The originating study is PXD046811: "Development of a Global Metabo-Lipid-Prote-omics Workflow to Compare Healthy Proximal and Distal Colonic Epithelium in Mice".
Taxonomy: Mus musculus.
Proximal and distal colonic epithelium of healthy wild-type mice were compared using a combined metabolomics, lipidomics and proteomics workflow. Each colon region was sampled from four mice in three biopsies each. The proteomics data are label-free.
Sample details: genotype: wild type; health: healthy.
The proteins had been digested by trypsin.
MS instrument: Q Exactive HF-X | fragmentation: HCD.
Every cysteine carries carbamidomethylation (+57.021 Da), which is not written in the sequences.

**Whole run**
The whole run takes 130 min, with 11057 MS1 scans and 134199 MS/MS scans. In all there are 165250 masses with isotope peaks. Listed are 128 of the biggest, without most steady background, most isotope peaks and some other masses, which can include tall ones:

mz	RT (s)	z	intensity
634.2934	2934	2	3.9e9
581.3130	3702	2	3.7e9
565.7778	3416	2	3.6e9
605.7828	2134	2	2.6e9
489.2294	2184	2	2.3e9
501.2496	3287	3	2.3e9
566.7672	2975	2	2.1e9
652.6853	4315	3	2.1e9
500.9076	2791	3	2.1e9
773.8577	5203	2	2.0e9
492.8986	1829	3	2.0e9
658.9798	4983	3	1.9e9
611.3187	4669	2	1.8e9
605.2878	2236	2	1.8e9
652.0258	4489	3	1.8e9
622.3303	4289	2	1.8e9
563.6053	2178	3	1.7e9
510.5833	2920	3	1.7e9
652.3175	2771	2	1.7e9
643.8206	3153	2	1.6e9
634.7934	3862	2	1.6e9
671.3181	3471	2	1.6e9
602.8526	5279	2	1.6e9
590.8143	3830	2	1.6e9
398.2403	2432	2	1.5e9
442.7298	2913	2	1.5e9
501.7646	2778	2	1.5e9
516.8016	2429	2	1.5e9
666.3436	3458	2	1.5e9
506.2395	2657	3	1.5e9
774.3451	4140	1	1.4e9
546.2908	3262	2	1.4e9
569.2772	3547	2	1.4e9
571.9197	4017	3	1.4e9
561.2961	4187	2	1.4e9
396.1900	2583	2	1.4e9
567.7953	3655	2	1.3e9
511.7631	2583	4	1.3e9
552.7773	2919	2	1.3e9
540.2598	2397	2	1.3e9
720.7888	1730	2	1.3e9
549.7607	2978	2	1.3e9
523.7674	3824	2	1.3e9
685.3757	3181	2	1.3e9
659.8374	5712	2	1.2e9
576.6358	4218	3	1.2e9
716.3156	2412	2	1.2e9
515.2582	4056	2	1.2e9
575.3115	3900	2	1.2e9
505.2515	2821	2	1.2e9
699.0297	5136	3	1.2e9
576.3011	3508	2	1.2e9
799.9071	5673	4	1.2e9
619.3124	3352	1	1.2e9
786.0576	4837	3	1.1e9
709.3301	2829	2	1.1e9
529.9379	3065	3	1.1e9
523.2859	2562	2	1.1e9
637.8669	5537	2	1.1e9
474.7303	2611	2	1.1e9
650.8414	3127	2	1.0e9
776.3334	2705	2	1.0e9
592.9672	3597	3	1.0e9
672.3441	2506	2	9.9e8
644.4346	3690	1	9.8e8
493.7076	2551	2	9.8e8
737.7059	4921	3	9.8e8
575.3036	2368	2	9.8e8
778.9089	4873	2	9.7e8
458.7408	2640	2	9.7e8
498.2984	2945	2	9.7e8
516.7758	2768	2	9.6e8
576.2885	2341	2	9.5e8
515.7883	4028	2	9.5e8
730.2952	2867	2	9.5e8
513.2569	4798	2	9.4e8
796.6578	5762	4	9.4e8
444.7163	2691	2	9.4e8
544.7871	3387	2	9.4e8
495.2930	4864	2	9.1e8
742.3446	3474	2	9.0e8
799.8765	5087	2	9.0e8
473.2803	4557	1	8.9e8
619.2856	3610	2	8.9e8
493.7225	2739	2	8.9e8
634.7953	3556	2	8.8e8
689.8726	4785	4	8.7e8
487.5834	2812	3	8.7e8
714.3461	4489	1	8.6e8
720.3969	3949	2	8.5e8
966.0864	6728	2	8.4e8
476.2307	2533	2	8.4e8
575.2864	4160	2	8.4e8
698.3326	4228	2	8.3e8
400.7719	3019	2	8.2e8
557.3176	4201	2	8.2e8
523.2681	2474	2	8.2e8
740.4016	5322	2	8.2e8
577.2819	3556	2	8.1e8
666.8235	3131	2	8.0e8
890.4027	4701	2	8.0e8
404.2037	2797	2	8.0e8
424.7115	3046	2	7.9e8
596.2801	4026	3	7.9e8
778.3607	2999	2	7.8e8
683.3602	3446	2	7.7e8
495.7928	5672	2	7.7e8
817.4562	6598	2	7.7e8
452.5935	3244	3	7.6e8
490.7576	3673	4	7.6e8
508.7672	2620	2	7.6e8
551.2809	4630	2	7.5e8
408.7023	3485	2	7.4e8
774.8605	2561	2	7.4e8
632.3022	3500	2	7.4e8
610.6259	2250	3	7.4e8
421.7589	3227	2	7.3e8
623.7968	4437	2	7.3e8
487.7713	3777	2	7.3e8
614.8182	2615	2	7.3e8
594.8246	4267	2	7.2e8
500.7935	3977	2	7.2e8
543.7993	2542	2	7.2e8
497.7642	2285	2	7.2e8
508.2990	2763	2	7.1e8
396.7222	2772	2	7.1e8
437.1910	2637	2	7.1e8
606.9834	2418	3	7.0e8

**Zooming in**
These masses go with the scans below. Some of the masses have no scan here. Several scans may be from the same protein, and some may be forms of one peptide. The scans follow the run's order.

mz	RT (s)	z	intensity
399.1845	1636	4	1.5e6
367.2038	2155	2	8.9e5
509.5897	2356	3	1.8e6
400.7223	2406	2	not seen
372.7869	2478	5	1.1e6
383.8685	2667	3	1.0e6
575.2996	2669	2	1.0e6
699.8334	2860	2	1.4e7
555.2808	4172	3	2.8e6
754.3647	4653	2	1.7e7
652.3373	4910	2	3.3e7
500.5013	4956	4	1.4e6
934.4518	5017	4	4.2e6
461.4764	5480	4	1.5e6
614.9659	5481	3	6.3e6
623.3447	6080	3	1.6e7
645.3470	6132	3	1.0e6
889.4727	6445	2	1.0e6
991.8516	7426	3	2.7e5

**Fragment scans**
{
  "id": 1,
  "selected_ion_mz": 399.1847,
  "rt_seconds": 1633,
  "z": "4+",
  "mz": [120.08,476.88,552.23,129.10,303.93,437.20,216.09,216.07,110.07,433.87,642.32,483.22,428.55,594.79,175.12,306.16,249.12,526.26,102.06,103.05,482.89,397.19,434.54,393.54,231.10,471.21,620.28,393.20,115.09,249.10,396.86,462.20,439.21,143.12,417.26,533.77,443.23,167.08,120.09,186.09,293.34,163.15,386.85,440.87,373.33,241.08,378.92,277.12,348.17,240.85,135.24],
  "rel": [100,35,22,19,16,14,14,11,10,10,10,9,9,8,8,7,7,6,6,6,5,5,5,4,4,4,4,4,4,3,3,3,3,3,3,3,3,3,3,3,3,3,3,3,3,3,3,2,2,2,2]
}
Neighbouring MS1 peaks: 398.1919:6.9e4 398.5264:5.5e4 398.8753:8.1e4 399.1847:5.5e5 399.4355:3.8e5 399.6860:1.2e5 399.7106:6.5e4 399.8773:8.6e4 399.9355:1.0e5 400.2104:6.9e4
What each peak is:
- y1, 175.12
- y2, 306.16
- y3, 437.20
- y4, 552.23
- y7²⁺, 462.20
- y8²⁺, 526.26
- y9²⁺, 594.79
- y9³⁺, 396.86
- y11³⁺, 482.89
- b2, 277.12
- b8³⁺, 348.17
- a2, 249.12
- E immonium, 102.06
- H immonium, 110.07
- F immonium, 120.08
- y11³⁺ isotope, 483.22
Peptide: FEEHKNEKDMMR
P(correct): 99%
From: NADH dehydrogenase [ubiquinone] 1 beta subcomplex subunit 9 (Ndufb9, Q9CQJ8)

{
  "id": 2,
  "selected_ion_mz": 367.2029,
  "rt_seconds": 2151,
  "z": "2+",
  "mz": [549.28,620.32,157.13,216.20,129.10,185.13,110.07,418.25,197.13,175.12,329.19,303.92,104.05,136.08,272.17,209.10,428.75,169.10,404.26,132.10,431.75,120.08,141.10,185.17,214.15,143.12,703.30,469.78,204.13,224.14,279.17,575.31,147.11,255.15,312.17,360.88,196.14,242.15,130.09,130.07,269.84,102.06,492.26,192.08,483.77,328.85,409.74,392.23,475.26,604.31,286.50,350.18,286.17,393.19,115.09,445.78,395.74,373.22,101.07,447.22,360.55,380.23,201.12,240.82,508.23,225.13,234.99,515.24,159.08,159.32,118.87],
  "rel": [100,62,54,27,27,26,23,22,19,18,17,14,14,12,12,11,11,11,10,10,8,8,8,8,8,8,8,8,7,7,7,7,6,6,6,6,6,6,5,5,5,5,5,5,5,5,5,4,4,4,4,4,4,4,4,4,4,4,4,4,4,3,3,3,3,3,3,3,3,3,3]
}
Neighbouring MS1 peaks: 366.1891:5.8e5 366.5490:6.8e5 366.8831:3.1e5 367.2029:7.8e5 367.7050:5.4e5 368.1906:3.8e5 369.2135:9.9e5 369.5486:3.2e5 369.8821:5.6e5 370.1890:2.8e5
What each peak is:
- y1, 175.12
- y2, 272.17
- y3, 329.19
- y4, 492.26
- y5, 549.28
- y6, 620.32
- b2, 185.13
- b3, 242.15
- y2-NH3, 255.15
- y3-NH3, 312.17
- b3-H2O, 224.14
- a2, 157.13
- a3, 214.15
- Y immonium, 136.08
Peptide: LAGYGPR
P(correct): 99%
From: Calmodulin-regulated spectrin-associated protein 3 (Camsap3, Q80VC9)

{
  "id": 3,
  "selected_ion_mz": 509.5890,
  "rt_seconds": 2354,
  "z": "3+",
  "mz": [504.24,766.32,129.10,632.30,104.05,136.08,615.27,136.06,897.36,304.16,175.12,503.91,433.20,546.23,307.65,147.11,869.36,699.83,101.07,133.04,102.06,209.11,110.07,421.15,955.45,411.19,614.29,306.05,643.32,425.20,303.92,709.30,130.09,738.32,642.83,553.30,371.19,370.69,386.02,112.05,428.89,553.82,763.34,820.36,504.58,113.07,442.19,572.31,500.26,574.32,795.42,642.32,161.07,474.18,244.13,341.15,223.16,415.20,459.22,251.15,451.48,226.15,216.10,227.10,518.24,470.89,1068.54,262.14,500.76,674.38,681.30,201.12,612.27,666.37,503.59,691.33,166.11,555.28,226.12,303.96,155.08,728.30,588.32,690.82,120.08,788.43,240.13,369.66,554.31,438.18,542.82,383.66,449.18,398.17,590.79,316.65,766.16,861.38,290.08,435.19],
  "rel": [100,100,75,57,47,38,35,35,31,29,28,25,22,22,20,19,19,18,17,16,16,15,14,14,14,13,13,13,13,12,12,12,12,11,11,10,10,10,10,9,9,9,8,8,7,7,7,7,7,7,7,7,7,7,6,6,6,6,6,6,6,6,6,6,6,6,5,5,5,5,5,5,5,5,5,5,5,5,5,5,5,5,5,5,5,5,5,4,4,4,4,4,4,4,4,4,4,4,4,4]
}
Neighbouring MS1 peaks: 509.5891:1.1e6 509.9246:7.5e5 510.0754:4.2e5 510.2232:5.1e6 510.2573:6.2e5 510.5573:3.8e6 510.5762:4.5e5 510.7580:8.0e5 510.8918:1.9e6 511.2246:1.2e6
What each peak is:
- y1, 147.11
- y2, 262.14
- y3, 425.20
- y4, 553.30
- y6, 795.42
- y7, 955.45
- y8, 1068.54
- y10²⁺, 642.32
- y11²⁺, 699.83
- b2, 244.13
- b4, 459.22
- b5, 572.31
- b7, 861.38
- y1-H2O, 129.10
- y1-NH3, 130.09
- b2-H2O, 226.12
- b2-NH3, 227.10
- b4-NH3, 442.19
- b5-NH3, 555.28
- parent-NH3³⁺, 503.91
- Q immonium, 101.07
- E immonium, 102.06
- C(cam) immonium, 133.04
- Y immonium, 136.08
Peptide: KDSQICELKYDK
P(correct): 99%
From: Mesencephalic astrocyte-derived neurotrophic factor (Manf, Q9CXI5)
Looks chimeric with: MREEYGMQAEER (3+), giving y1 175.12, y2 304.16, y3 433.20, y4 504.24, b4 546.23, y5 632.30, b5 709.30, y6 763.34, b6 766.32, y7 820.36, b7 897.36

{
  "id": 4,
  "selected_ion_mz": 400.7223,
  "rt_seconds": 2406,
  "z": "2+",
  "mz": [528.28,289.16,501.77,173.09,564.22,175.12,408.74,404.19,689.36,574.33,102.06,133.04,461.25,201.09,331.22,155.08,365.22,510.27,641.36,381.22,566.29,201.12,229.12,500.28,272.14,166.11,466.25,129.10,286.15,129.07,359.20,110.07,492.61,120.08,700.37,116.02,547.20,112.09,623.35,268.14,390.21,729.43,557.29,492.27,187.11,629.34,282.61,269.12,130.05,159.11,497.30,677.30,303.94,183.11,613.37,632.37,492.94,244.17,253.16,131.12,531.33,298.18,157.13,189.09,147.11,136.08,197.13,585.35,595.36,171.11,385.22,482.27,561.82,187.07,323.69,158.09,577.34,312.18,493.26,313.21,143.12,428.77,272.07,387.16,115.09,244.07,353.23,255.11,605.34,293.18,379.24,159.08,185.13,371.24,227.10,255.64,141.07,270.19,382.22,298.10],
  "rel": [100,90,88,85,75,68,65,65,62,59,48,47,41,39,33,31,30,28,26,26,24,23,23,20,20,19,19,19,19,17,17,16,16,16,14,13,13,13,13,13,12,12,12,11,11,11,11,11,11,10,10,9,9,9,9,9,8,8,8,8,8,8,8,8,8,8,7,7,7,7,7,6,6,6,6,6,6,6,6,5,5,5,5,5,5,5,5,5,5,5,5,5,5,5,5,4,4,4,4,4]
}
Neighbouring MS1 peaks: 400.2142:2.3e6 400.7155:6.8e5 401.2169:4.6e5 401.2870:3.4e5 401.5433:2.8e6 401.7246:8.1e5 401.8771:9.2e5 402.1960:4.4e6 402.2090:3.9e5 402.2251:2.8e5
What each peak is:
- y1, 175.12
- y2, 331.22
- b2, 173.09
- y1-NH3, 158.09
- y2-H2O, 313.21
- b2-H2O, 155.08
- E immonium, 102.06
- R-NH3 immonium, 112.09
Peptide: TAAPERR
P(correct): 75%
From: Ladinin-1 (Lad1, P57016), if the peptide is right

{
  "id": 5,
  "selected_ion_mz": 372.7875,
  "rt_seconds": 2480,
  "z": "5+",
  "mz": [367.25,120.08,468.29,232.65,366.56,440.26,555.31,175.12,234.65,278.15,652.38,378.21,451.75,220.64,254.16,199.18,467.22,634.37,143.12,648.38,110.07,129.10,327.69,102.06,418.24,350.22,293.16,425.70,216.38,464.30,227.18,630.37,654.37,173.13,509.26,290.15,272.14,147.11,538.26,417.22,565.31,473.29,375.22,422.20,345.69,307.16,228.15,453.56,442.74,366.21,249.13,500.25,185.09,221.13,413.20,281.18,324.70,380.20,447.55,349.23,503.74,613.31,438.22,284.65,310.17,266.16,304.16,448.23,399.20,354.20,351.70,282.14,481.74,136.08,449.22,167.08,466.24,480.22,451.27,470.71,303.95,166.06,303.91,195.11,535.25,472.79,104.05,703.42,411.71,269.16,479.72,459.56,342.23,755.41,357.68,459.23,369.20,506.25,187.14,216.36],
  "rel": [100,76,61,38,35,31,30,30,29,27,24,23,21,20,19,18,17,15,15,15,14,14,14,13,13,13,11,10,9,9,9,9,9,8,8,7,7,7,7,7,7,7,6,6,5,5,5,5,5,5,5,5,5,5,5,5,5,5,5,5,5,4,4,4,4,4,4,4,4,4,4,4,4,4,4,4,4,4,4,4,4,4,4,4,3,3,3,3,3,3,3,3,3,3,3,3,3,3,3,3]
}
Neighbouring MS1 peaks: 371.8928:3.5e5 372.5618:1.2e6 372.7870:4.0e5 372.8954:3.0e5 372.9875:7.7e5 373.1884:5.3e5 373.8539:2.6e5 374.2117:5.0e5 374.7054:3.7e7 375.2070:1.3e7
What each peak is:
- y1, 175.12
- y2, 290.15
- y3, 418.24
- y4²⁺, 278.15
- y5, 654.37
- y5²⁺, 327.69
- y6, 755.41
- y6²⁺, 378.21
- y7²⁺, 451.75
- y8²⁺, 509.26
- b2, 266.16
- b4, 466.24
- b5, 613.31
- b5²⁺, 307.16
- b7²⁺, 422.20
- b8²⁺, 479.72
- y2-H2O, 272.14
- y6-H2O²⁺, 369.20
- y7-H2O²⁺, 442.74
- y8-H2O²⁺, 500.25
- b4-H2O, 448.23
- b4-NH3, 449.22
- b7-H2O²⁺, 413.20
- b8-H2O²⁺, 470.71
- E immonium, 102.06
- H immonium, 110.07
- F immonium, 120.08
- b8²⁺ isotope, 480.22
Peptide: KHEAFETDFTVHKDR
P(correct): 99%
From: Spectrin alpha chain, non-erythrocytic 1 (Sptan1, P16546)

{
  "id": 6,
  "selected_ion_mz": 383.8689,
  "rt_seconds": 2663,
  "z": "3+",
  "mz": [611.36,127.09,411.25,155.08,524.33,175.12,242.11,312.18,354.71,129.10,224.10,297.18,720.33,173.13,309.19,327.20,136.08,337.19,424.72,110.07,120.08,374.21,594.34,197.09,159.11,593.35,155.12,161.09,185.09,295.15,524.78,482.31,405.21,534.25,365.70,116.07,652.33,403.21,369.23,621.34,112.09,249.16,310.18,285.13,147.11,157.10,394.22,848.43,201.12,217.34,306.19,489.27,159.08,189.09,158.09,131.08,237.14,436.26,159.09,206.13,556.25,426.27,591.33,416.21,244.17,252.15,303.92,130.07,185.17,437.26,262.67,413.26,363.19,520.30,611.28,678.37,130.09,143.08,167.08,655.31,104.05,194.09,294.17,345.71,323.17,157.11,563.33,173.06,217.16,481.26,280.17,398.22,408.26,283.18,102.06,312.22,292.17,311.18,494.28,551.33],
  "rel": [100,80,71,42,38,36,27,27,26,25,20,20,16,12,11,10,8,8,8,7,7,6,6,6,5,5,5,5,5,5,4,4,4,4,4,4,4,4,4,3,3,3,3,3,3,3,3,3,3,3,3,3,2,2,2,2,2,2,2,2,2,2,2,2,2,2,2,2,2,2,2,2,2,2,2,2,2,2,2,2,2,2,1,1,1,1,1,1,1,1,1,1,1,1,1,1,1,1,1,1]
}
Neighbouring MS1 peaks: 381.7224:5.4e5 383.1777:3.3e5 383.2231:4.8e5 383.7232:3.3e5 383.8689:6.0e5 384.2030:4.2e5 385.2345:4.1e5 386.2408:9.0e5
What each peak is:
- y1, 175.12
- y3, 405.21
- y4, 534.25
- y5, 720.33
- y6, 848.43
- y6²⁺, 424.72
- y7²⁺, 481.26
- y8²⁺, 524.78
- b2, 189.09
- y1-H2O, 157.11
- y1-NH3, 158.09
- y6-NH3²⁺, 416.21
- a2, 161.09
- E immonium, 102.06
- R-NH3 immonium, 112.09
- W immonium, 159.09
Peptide: TSLKWETER
P(correct): 90%
From: Vacuolar-sorting protein SNF8 (Snf8, Q9CZ28)

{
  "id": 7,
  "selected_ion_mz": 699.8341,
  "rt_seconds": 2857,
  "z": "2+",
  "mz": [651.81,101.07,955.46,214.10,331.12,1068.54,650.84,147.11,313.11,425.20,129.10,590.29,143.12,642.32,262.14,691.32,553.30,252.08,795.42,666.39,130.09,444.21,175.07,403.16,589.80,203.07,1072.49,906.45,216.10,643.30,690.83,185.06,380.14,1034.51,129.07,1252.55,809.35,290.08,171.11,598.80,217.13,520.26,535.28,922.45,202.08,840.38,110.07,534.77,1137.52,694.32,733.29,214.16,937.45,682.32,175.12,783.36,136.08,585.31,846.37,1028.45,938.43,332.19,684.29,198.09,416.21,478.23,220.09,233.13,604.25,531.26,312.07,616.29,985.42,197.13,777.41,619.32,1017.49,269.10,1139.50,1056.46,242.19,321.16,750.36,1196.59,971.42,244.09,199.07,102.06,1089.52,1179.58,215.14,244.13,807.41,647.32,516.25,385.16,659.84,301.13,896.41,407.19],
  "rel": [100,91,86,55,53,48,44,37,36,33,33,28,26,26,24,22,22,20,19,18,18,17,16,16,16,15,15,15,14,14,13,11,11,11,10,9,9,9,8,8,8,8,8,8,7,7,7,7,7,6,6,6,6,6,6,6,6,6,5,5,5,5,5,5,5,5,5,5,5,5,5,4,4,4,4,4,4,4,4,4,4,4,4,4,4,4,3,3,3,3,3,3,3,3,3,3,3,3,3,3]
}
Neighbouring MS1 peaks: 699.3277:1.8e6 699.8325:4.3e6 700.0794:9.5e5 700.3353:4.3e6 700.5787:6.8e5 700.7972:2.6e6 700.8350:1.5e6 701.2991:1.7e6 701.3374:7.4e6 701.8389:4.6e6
Against scan 3, the neutral mass is about 128.09 Da lighter. Recurring here: that scan's y1, y2, y3, y4, y6, y7, y8 and y10²⁺. Shifted by that mass: scan 3's b4 to 331.12 (b3 here), b5 to 444.21 (b4 here), b7 to 733.29 (b6 here).
What each peak is:
- y1, 147.11
- y2, 262.14
- y3, 425.20
- y4, 553.30
- y5, 666.39
- y6, 795.42
- y7, 955.46
- y7²⁺, 478.23
- y8, 1068.54
- y8²⁺, 534.77
- y9, 1196.59
- y9²⁺, 598.80
- y10²⁺, 642.32
- b2, 203.07
- b3, 331.12
- b4, 444.21
- b5, 604.25
- b6, 733.29
- b7, 846.37
- b9, 1137.52
- b10, 1252.55
- y1-H2O, 129.10
- y1-NH3, 130.09
- y2-H2O, 244.13
- y3-H2O, 407.19
- y6-H2O, 777.41
- y7-H2O, 937.45
- y7-NH3, 938.43
- y9-NH3, 1179.58
- y9-H2O²⁺, 589.80
- y9-NH3²⁺, 590.29
- b2-H2O, 185.06
- b3-H2O, 313.11
- a2, 175.07
- a4, 416.21
- parent-H2O²⁺, 690.83
- parent-NH3²⁺, 691.32
- int(SQ-H2O), 198.09
- int(SQ), 216.10
- int(LK), 242.19
- int(CE), 290.08
- int(ICE), 403.16
- int(ICEL), 516.25
- int(CELK), 531.26
- Q immonium, 101.07
- E immonium, 102.06
- Y immonium, 136.08
- y8²⁺ isotope, 535.28
Peptide: DSQICELKYDK
P(correct): 99%
From: Mesencephalic astrocyte-derived neurotrophic factor (Manf, Q9CXI5)

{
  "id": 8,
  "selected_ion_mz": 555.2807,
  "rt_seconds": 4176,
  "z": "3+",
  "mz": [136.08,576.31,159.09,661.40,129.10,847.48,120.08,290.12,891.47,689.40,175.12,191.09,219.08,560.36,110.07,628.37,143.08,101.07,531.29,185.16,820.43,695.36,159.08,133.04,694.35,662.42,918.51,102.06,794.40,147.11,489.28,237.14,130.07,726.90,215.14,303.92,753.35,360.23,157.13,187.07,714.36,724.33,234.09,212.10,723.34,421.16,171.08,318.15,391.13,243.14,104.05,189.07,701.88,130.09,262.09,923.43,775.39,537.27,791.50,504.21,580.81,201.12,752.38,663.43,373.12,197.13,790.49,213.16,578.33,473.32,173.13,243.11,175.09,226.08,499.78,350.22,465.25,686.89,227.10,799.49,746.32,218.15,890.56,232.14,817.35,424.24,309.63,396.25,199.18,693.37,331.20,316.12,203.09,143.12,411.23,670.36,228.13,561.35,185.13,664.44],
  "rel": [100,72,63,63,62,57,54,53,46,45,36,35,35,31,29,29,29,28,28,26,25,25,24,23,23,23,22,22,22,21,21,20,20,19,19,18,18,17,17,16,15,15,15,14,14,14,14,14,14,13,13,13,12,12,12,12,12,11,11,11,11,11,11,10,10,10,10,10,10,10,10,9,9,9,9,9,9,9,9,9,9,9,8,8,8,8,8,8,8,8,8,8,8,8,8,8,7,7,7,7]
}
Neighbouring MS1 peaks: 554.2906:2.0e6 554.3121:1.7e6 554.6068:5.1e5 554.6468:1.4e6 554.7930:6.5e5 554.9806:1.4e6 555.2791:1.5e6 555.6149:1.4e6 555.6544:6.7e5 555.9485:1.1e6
What each peak is:
- y1, 175.12
- y3, 360.23
- y4, 473.32
- y5, 560.36
- y6, 661.40
- y6²⁺, 331.20
- y7, 847.48
- y7²⁺, 424.24
- y8, 918.51
- y10²⁺, 580.81
- y12²⁺, 701.88
- b2, 262.09
- b3, 391.13
- b4, 504.21
- b6, 746.32
- b7, 817.35
- b3-H2O, 373.12
- a1, 133.04
- a2, 234.09
- Q immonium, 101.07
- E immonium, 102.06
- W immonium, 159.09
Peptide: CTELNQAWTSLGKR
P(correct): 99%
From: Spectrin alpha chain, non-erythrocytic 1 (Sptan1, P16546)
Looks chimeric with: VHLDIQVGEHANNYPEIAAK (4+), giving y1 147.11, y2 218.15, b2 237.14, b3 350.22, b4 465.25, b5 578.33, y6 628.37

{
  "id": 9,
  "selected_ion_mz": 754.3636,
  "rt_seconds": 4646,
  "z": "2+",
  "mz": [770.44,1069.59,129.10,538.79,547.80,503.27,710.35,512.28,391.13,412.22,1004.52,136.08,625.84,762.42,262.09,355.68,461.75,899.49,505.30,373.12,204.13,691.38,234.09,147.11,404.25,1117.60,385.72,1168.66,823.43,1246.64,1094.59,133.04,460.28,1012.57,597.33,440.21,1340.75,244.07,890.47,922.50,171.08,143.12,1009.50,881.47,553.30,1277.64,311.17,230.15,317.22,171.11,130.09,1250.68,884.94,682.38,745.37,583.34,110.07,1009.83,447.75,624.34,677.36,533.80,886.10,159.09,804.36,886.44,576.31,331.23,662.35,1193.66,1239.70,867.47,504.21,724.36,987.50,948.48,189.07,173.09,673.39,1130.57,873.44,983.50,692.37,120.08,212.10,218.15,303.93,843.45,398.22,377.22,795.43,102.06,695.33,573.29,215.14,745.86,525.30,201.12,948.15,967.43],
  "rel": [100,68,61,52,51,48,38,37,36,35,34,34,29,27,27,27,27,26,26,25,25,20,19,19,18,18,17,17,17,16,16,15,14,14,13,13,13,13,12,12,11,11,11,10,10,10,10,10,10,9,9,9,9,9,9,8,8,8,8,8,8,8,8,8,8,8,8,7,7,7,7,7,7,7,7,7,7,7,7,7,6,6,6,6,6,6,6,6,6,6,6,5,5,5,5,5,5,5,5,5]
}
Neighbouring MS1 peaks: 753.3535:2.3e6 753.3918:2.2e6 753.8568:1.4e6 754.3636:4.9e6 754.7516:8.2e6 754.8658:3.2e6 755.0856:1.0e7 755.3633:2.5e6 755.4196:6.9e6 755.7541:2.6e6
Relative to scan 8, this peptide measures about 156.11 Da lighter. The peaks in common include scan 8's b2, b3 and b4. Moved by the same mass: scan 8's y4 to 317.22 (y3 here), y5 to 404.25 (y4 here), y6 to 505.30 (y5 here), y7 to 691.38 (y6 here), y8 to 762.42 (y7 here).
What each peak is:
- y1, 147.11
- y2, 204.13
- y3, 317.22
- y4, 404.25
- y5, 505.30
- y6, 691.38
- y7, 762.42
- y8, 890.47
- y9, 1004.52
- y10, 1117.60
- y11, 1246.64
- b2, 262.09
- b3, 391.13
- b4, 504.21
- y1-H2O, 129.10
- y1-NH3, 130.09
- y8-NH3, 873.44
- b2-H2O, 244.07
- b3-H2O, 373.12
- a1, 133.04
- a2, 234.09
- parent-NH3²⁺, 745.86
- E immonium, 102.06
- W immonium, 159.09
Peptide: CTELNQAWTSLGK
P(correct): 99%
From: Spectrin alpha chain, non-erythrocytic 1 (Sptan1, P16546)

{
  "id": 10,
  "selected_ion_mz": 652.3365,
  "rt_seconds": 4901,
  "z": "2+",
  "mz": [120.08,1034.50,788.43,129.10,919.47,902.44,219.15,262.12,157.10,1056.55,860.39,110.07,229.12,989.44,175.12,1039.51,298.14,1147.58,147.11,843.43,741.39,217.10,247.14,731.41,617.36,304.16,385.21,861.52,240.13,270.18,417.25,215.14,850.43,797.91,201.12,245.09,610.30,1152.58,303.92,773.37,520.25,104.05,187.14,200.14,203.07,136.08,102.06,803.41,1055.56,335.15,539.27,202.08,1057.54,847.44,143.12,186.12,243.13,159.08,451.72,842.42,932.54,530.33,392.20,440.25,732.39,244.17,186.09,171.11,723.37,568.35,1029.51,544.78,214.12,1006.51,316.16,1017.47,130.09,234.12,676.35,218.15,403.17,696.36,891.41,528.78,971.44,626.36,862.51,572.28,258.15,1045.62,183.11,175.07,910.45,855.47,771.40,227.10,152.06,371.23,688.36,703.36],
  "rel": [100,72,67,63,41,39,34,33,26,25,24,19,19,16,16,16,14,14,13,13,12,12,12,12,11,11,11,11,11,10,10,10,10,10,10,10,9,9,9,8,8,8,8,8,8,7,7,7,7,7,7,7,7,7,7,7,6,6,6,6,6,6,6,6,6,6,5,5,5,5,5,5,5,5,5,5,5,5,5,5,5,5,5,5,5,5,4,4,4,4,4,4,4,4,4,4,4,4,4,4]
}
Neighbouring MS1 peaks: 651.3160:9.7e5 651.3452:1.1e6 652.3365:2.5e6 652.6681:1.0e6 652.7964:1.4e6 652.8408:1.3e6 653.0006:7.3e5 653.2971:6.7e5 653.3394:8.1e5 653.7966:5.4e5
What each peak is:
- y1, 175.12
- y2, 304.16
- y3, 417.25
- y4, 530.33
- y5, 617.36
- y6, 731.41
- y7, 788.43
- y8, 919.47
- y9, 1034.50
- y10, 1147.58
- b2, 157.10
- b3, 270.18
- b4, 385.21
- y7-NH3, 771.40
- y8-NH3, 902.44
- y8-NH3²⁺, 451.72
- y9-NH3, 1017.47
- a2, 129.10
- E immonium, 102.06
- M immonium, 104.05
Peptide: GVIDMGNSLIER
P(correct): 99%
From: Spectrin alpha chain, non-erythrocytic 1 (Sptan1, P16546)

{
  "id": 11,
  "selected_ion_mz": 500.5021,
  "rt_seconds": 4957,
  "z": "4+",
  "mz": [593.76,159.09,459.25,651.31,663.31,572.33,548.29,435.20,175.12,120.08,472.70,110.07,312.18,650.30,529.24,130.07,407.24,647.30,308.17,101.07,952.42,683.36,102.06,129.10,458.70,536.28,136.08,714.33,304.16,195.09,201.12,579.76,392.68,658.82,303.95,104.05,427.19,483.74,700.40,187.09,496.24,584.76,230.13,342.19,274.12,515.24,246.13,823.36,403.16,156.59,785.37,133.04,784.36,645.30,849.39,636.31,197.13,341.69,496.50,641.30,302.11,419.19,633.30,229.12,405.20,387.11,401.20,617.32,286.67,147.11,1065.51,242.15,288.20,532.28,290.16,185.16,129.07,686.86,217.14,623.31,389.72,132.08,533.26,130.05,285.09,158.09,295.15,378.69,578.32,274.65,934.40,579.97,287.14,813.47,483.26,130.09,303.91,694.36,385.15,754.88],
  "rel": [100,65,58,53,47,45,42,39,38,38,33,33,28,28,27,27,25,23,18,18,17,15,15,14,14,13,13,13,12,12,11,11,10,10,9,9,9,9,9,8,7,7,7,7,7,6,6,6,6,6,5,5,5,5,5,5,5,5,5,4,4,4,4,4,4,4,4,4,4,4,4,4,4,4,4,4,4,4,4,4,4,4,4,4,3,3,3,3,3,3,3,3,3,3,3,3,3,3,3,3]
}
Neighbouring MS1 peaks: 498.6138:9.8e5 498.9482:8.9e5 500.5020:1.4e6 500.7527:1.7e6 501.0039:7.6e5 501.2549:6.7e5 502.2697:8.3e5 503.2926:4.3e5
What each peak is:
- y1, 175.12
- y2, 312.18
- y2²⁺, 156.59
- y3, 459.25
- y3²⁺, 230.13
- y4, 572.33
- y4²⁺, 286.67
- y5, 700.40
- y6, 813.47
- y6²⁺, 407.24
- b3, 419.19
- b4, 532.28
- b5, 647.30
- b6, 784.36
- b6²⁺, 392.68
- b7²⁺, 472.70
- b8²⁺, 529.24
- b9²⁺, 593.76
- b10²⁺, 650.30
- b11²⁺, 714.33
- y1-NH3, 158.09
- y2-NH3, 295.15
- y5-NH3, 683.36
- y5-NH3²⁺, 342.19
- b4-NH3, 515.24
- b9-H2O²⁺, 584.76
- b10-H2O²⁺, 641.30
- parent-NH3⁴⁺, 496.24
- int(LD-CO), 201.12
- int(LD), 229.12
- int(LQ), 242.15
- int(CL-CO), 246.13
- int(CL), 274.12
- int(CLE), 403.16
- Q immonium, 101.07
- E immonium, 102.06
- M immonium, 104.05
- H immonium, 110.07
- F immonium, 120.08
- C(cam) immonium, 133.04
- parent-NH3⁴⁺ isotope, 496.50
Peptide: RMMLDHCLELQLFHR
P(correct): 99%
From: Spectrin alpha chain, non-erythrocytic 1 (Sptan1, P16546)
Looks chimeric with: HGIVEDWDLMER (3+), giving b2 195.09, y2 304.16, b3 308.17, y3 435.20, b5 536.28, y4 548.29, b6 651.31, y5 663.31, y6 849.39, b8 952.42

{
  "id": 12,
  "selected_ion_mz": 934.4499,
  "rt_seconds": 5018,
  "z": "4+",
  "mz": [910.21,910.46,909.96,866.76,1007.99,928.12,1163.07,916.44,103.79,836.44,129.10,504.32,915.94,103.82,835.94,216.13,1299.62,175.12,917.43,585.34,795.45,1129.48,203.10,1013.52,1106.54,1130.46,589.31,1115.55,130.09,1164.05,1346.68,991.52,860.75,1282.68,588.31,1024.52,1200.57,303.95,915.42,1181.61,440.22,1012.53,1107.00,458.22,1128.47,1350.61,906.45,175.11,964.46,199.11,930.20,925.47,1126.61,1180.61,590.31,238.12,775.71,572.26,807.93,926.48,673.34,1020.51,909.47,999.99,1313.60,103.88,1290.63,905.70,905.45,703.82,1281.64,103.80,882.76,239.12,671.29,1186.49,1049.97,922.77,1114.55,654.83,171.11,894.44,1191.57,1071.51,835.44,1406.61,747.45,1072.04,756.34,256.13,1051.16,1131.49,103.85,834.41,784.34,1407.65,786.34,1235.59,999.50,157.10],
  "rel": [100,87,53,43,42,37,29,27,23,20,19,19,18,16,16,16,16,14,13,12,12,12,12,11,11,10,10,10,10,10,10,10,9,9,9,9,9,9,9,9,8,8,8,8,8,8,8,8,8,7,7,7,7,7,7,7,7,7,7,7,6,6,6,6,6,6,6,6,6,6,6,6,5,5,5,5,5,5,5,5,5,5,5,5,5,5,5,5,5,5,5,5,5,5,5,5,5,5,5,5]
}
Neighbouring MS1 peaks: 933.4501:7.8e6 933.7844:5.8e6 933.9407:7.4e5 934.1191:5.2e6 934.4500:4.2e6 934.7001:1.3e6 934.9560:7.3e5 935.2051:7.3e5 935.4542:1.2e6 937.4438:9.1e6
What each peak is:
- y6, 747.45
- y8, 991.52
- y9, 1106.54
- y10, 1235.59
- y11, 1350.61
- y16²⁺, 915.94
- y18²⁺, 1007.99
- y19²⁺, 1072.04
- y20²⁺, 1115.55
- b5, 585.34
- b12, 1406.61
- b12²⁺, 703.82
- b25³⁺, 915.42
- b11-H3PO4²⁺, 590.31
- b12-H3PO4²⁺, 654.83
- parent-H3PO4⁴⁺, 909.96
- parent-NH3⁴⁺, 930.20
- parent-H3PO4⁴⁺ isotope, 910.21
- parent-H3PO4⁴⁺ 2nd isotope, 910.46
- y16²⁺ isotope, 916.44
Peptide: SVERLPS[Phospho]VEEAEVSKPSPPASKDEDEDFQAILR
P(correct): 70%
Next best: S[Phospho]VERLPSVEEAEVSKPSPPASKDEDEDFQAILR (10%)
From: Ladinin-1 (Lad1, P57016)

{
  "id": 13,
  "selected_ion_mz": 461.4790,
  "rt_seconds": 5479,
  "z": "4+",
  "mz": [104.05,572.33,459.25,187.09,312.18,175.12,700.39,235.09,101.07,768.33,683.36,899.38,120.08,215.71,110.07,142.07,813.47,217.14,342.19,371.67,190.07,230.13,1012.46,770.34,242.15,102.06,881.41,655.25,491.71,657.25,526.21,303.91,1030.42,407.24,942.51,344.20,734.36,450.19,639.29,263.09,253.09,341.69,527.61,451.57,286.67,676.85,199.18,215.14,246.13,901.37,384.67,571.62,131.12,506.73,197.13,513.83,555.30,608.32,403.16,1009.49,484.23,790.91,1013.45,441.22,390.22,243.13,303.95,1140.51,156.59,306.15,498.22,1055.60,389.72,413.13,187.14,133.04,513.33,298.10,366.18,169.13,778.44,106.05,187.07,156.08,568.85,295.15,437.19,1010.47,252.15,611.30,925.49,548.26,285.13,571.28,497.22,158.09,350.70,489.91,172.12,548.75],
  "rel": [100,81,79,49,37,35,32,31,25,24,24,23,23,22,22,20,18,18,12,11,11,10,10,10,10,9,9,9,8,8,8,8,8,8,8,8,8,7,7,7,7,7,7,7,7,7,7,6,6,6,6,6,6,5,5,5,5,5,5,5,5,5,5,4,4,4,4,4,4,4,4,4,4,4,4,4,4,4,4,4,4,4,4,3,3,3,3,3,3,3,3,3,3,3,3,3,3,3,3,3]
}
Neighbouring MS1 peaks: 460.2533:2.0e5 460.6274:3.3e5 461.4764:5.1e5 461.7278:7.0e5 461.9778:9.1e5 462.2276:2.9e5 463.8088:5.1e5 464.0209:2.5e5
Against scan 11, the neutral mass is about 156.09 Da lighter. Recurring here: that scan's y2²⁺, y3, y3²⁺, y4, y4²⁺, y5, y6 and y6²⁺.
What each peak is:
- y1, 175.12
- y2, 312.18
- y2²⁺, 156.59
- y3, 459.25
- y3²⁺, 230.13
- y4, 572.33
- y4²⁺, 286.67
- y5, 700.39
- y5²⁺, 350.70
- y6, 813.47
- y6²⁺, 407.24
- y7, 942.51
- y8, 1055.60
- y9²⁺, 608.32
- y10²⁺, 676.85
- y10³⁺, 451.57
- y11²⁺, 734.36
- y11³⁺, 489.91
- y12²⁺, 790.91
- y12³⁺, 527.61
- y13³⁺, 571.28
- b2, 263.09
- b7, 901.37
- b8, 1030.42
- y1-NH3, 158.09
- y2-NH3, 295.15
- y4-NH3, 555.30
- y5-NH3, 683.36
- y5-NH3²⁺, 342.19
- y7-NH3, 925.49
- a2, 235.09
- int(LE-CO), 215.14
- int(LQ), 242.15
- int(LE), 243.13
- int(DH), 253.09
- int(FH), 285.13
- int(HC), 298.10
- int(LDH), 366.18
- int(CLE), 403.16
- int(DHC), 413.13
- int(MLDH), 497.22
- int(LDHC), 526.21
- Q immonium, 101.07
- E immonium, 102.06
- M immonium, 104.05
- H immonium, 110.07
- F immonium, 120.08
- C(cam) immonium, 133.04
- y13³⁺ isotope, 571.62
Peptide: MMLDHCLELQLFHR
P(correct): 90%
From: Spectrin alpha chain, non-erythrocytic 1 (Sptan1, P16546)

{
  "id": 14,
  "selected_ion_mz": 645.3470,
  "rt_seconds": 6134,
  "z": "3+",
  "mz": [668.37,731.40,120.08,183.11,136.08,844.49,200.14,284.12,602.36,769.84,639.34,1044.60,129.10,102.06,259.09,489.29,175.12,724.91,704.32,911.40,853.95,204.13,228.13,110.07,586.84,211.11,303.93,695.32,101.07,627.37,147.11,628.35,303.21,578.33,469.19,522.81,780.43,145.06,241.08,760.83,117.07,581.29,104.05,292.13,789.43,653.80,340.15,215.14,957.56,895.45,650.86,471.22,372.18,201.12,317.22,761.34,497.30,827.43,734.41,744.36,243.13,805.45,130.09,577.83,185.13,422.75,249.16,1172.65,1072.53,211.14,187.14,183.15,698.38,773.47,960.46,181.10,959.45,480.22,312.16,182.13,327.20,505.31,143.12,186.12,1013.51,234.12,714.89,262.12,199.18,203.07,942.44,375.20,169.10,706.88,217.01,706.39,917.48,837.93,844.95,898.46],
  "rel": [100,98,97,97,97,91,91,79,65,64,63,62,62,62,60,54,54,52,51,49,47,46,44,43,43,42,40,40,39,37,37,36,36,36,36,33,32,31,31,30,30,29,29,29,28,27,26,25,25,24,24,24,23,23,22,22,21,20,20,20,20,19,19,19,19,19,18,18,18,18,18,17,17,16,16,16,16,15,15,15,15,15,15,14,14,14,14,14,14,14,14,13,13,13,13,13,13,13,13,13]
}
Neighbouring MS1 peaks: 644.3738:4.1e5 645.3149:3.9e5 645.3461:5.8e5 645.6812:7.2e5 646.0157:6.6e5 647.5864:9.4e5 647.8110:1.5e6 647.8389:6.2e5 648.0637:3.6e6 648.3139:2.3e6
What each peak is:
- y1, 175.12
- y2, 303.21
- y5, 602.36
- y6, 731.40
- y7, 844.49
- y7²⁺, 422.75
- y8, 957.56
- y9, 1044.60
- y9²⁺, 522.81
- y10, 1172.65
- y10²⁺, 586.84
- y11²⁺, 668.37
- y12²⁺, 724.91
- y13²⁺, 789.43
- y14²⁺, 853.95
- b2, 228.13
- y10-H2O²⁺, 577.83
- y10-NH3²⁺, 578.33
- y13-H2O²⁺, 780.43
- y14-H2O²⁺, 844.95
- b2-NH3, 211.11
- b3-NH3, 340.15
- b4-NH3, 469.19
- b5-H2O, 581.29
- b6-H2O, 744.36
- b8-H2O, 959.45
- b9-H2O, 1072.53
- a1, 101.07
- a2, 200.14
- parent-H2O³⁺, 639.34
- int(SL-H2O), 183.11
- int(SL), 201.12
- int(EL-CO), 215.14
- int(EE-H2O), 241.08
- int(EL), 243.13
- int(EE), 259.09
- int(YQ), 292.13
- int(EEL), 372.18
- E immonium, 102.06
- Y immonium, 136.08
- b8-H2O isotope, 960.46
Peptide: QVEELYQSLLELGEKR
P(correct): 99%
From: Spectrin alpha chain, non-erythrocytic 1 (Sptan1, P16546)

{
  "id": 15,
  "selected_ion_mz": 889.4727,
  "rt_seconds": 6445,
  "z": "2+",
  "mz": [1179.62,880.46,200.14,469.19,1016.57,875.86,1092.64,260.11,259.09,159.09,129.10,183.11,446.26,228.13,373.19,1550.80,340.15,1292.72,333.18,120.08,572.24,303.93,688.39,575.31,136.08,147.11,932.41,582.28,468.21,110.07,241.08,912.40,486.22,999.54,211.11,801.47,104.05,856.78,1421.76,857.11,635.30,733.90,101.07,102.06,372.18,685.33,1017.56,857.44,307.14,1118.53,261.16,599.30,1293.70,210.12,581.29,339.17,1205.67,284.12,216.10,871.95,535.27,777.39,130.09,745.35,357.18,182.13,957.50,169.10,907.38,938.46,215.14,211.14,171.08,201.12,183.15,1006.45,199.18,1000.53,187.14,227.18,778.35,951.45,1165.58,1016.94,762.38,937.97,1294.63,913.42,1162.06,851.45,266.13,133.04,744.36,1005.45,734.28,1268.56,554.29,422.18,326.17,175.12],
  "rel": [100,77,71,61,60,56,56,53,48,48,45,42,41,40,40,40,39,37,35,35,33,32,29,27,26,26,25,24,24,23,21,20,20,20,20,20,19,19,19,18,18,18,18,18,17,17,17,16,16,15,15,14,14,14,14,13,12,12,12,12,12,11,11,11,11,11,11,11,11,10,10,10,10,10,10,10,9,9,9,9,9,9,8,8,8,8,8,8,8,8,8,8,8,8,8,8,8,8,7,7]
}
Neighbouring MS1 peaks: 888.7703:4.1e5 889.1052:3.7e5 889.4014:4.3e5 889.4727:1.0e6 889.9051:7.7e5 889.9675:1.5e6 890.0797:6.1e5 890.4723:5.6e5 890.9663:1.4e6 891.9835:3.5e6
Compared with scan 14, this peptide measures about 156.09 Da lighter. Shared peaks include scan 14's b2. Shifted by that mass: scan 14's y6 to 575.31 (y5 here), y7 to 688.39 (y6 here), y8 to 801.47 (y7 here), y10 to 1016.57 (y9 here).
What each peak is:
- y1, 147.11
- y3, 333.18
- y4, 446.26
- y5, 575.31
- y6, 688.39
- y7, 801.47
- y9, 1016.57
- y10, 1179.62
- y11, 1292.72
- y12, 1421.76
- y13, 1550.80
- b2, 228.13
- b3, 357.18
- b4, 486.22
- b5, 599.30
- b6, 762.38
- y1-H2O, 129.10
- y1-NH3, 130.09
- y9-NH3, 999.54
- b2-H2O, 210.12
- b2-NH3, 211.11
- b3-H2O, 339.17
- b3-NH3, 340.15
- b4-H2O, 468.21
- b4-NH3, 469.19
- b5-H2O, 581.29
- b5-NH3, 582.28
- b6-H2O, 744.36
- b6-NH3, 745.35
- a1, 101.07
- a2, 200.14
- parent-H2O²⁺, 880.46
- int(SL-H2O), 183.11
- int(LL-CO), 199.18
- int(SL), 201.12
- int(QS), 216.10
- int(LL), 227.18
- int(EE-H2O), 241.08
- int(EE), 259.09
- int(EEL), 372.18
- E immonium, 102.06
- Y immonium, 136.08
Peptide: QVEELYQSLLELGEK
P(correct): 90%
From: Spectrin alpha chain, non-erythrocytic 1 (Sptan1, P16546)

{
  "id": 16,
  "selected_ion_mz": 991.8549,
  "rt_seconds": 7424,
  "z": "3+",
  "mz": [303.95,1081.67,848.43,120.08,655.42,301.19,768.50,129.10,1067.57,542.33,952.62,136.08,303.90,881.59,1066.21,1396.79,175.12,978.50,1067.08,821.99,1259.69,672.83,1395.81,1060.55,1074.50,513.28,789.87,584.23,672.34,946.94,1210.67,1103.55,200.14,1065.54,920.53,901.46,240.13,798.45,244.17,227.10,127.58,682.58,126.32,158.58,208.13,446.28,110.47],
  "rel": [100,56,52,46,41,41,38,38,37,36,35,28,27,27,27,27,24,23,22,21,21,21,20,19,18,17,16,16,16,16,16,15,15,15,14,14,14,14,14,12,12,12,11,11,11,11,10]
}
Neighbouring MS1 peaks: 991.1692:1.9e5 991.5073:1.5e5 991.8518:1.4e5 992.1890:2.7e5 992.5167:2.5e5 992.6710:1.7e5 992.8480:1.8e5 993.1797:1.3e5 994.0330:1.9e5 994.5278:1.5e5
What each peak is:
- y2, 244.17
- y3, 301.19
- y5, 542.33
- y6, 655.42
- y7, 768.50
- y9, 952.62
- y10, 1081.67
- b7, 848.43
- b13²⁺, 789.87
- b16²⁺, 946.94
- y1-H2O, 129.10
- int(PENDQ), 584.23
- F immonium, 120.08
Peptide: KLGLCEFPENDQFSNLEALLIQIGPK
P(correct): 90%
From: DNA mismatch repair protein Msh2 (Msh2, P43247)

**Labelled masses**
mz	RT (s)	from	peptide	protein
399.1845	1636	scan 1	FEEHKNEKDMMR	Ndufb9
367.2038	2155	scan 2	LAGYGPR	Camsap3
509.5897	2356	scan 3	KDSQICELKYDK	Manf
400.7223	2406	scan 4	TAAPERR (uncertain)	Lad1, if the peptide is right
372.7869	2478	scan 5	KHEAFETDFTVHKDR	Sptan1
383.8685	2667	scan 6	TSLKWETER	Snf8
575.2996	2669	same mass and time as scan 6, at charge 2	TSLKWETER	Snf8
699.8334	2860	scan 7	DSQICELKYDK	Manf
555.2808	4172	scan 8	CTELNQAWTSLGKR	Sptan1
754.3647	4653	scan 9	CTELNQAWTSLGK	Sptan1
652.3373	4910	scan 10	GVIDMGNSLIER	Sptan1
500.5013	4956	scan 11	RMMLDHCLELQLFHR	Sptan1
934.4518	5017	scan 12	SVERLPS[Phospho]VEEAEVSKPSPPASKDEDEDFQAILR (site uncertain)	Lad1
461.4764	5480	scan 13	MMLDHCLELQLFHR	Sptan1
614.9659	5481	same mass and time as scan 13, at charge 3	MMLDHCLELQLFHR	Sptan1
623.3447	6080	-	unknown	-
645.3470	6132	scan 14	QVEELYQSLLELGEKR	Sptan1
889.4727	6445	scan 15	QVEELYQSLLELGEK	Sptan1
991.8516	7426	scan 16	KLGLCEFPENDQFSNLEALLIQIGPK	Msh2

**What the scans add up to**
- Scans 3 and 7: 2 peptides of Mesencephalic astrocyte-derived neurotrophic factor (Manf, Q9CXI5). These scans cover residues 109-120 of its 179 residues.
- Scans 5, 8, 9, 10, 11, 13, 14 and 15: 8 peptides of Spectrin alpha chain, non-erythrocytic 1 (Sptan1, P16546). These scans cover residues 1068-1083, 1314-1327, 1438-1452, 1608-1619 and 1911-1925 of its 2472 residues.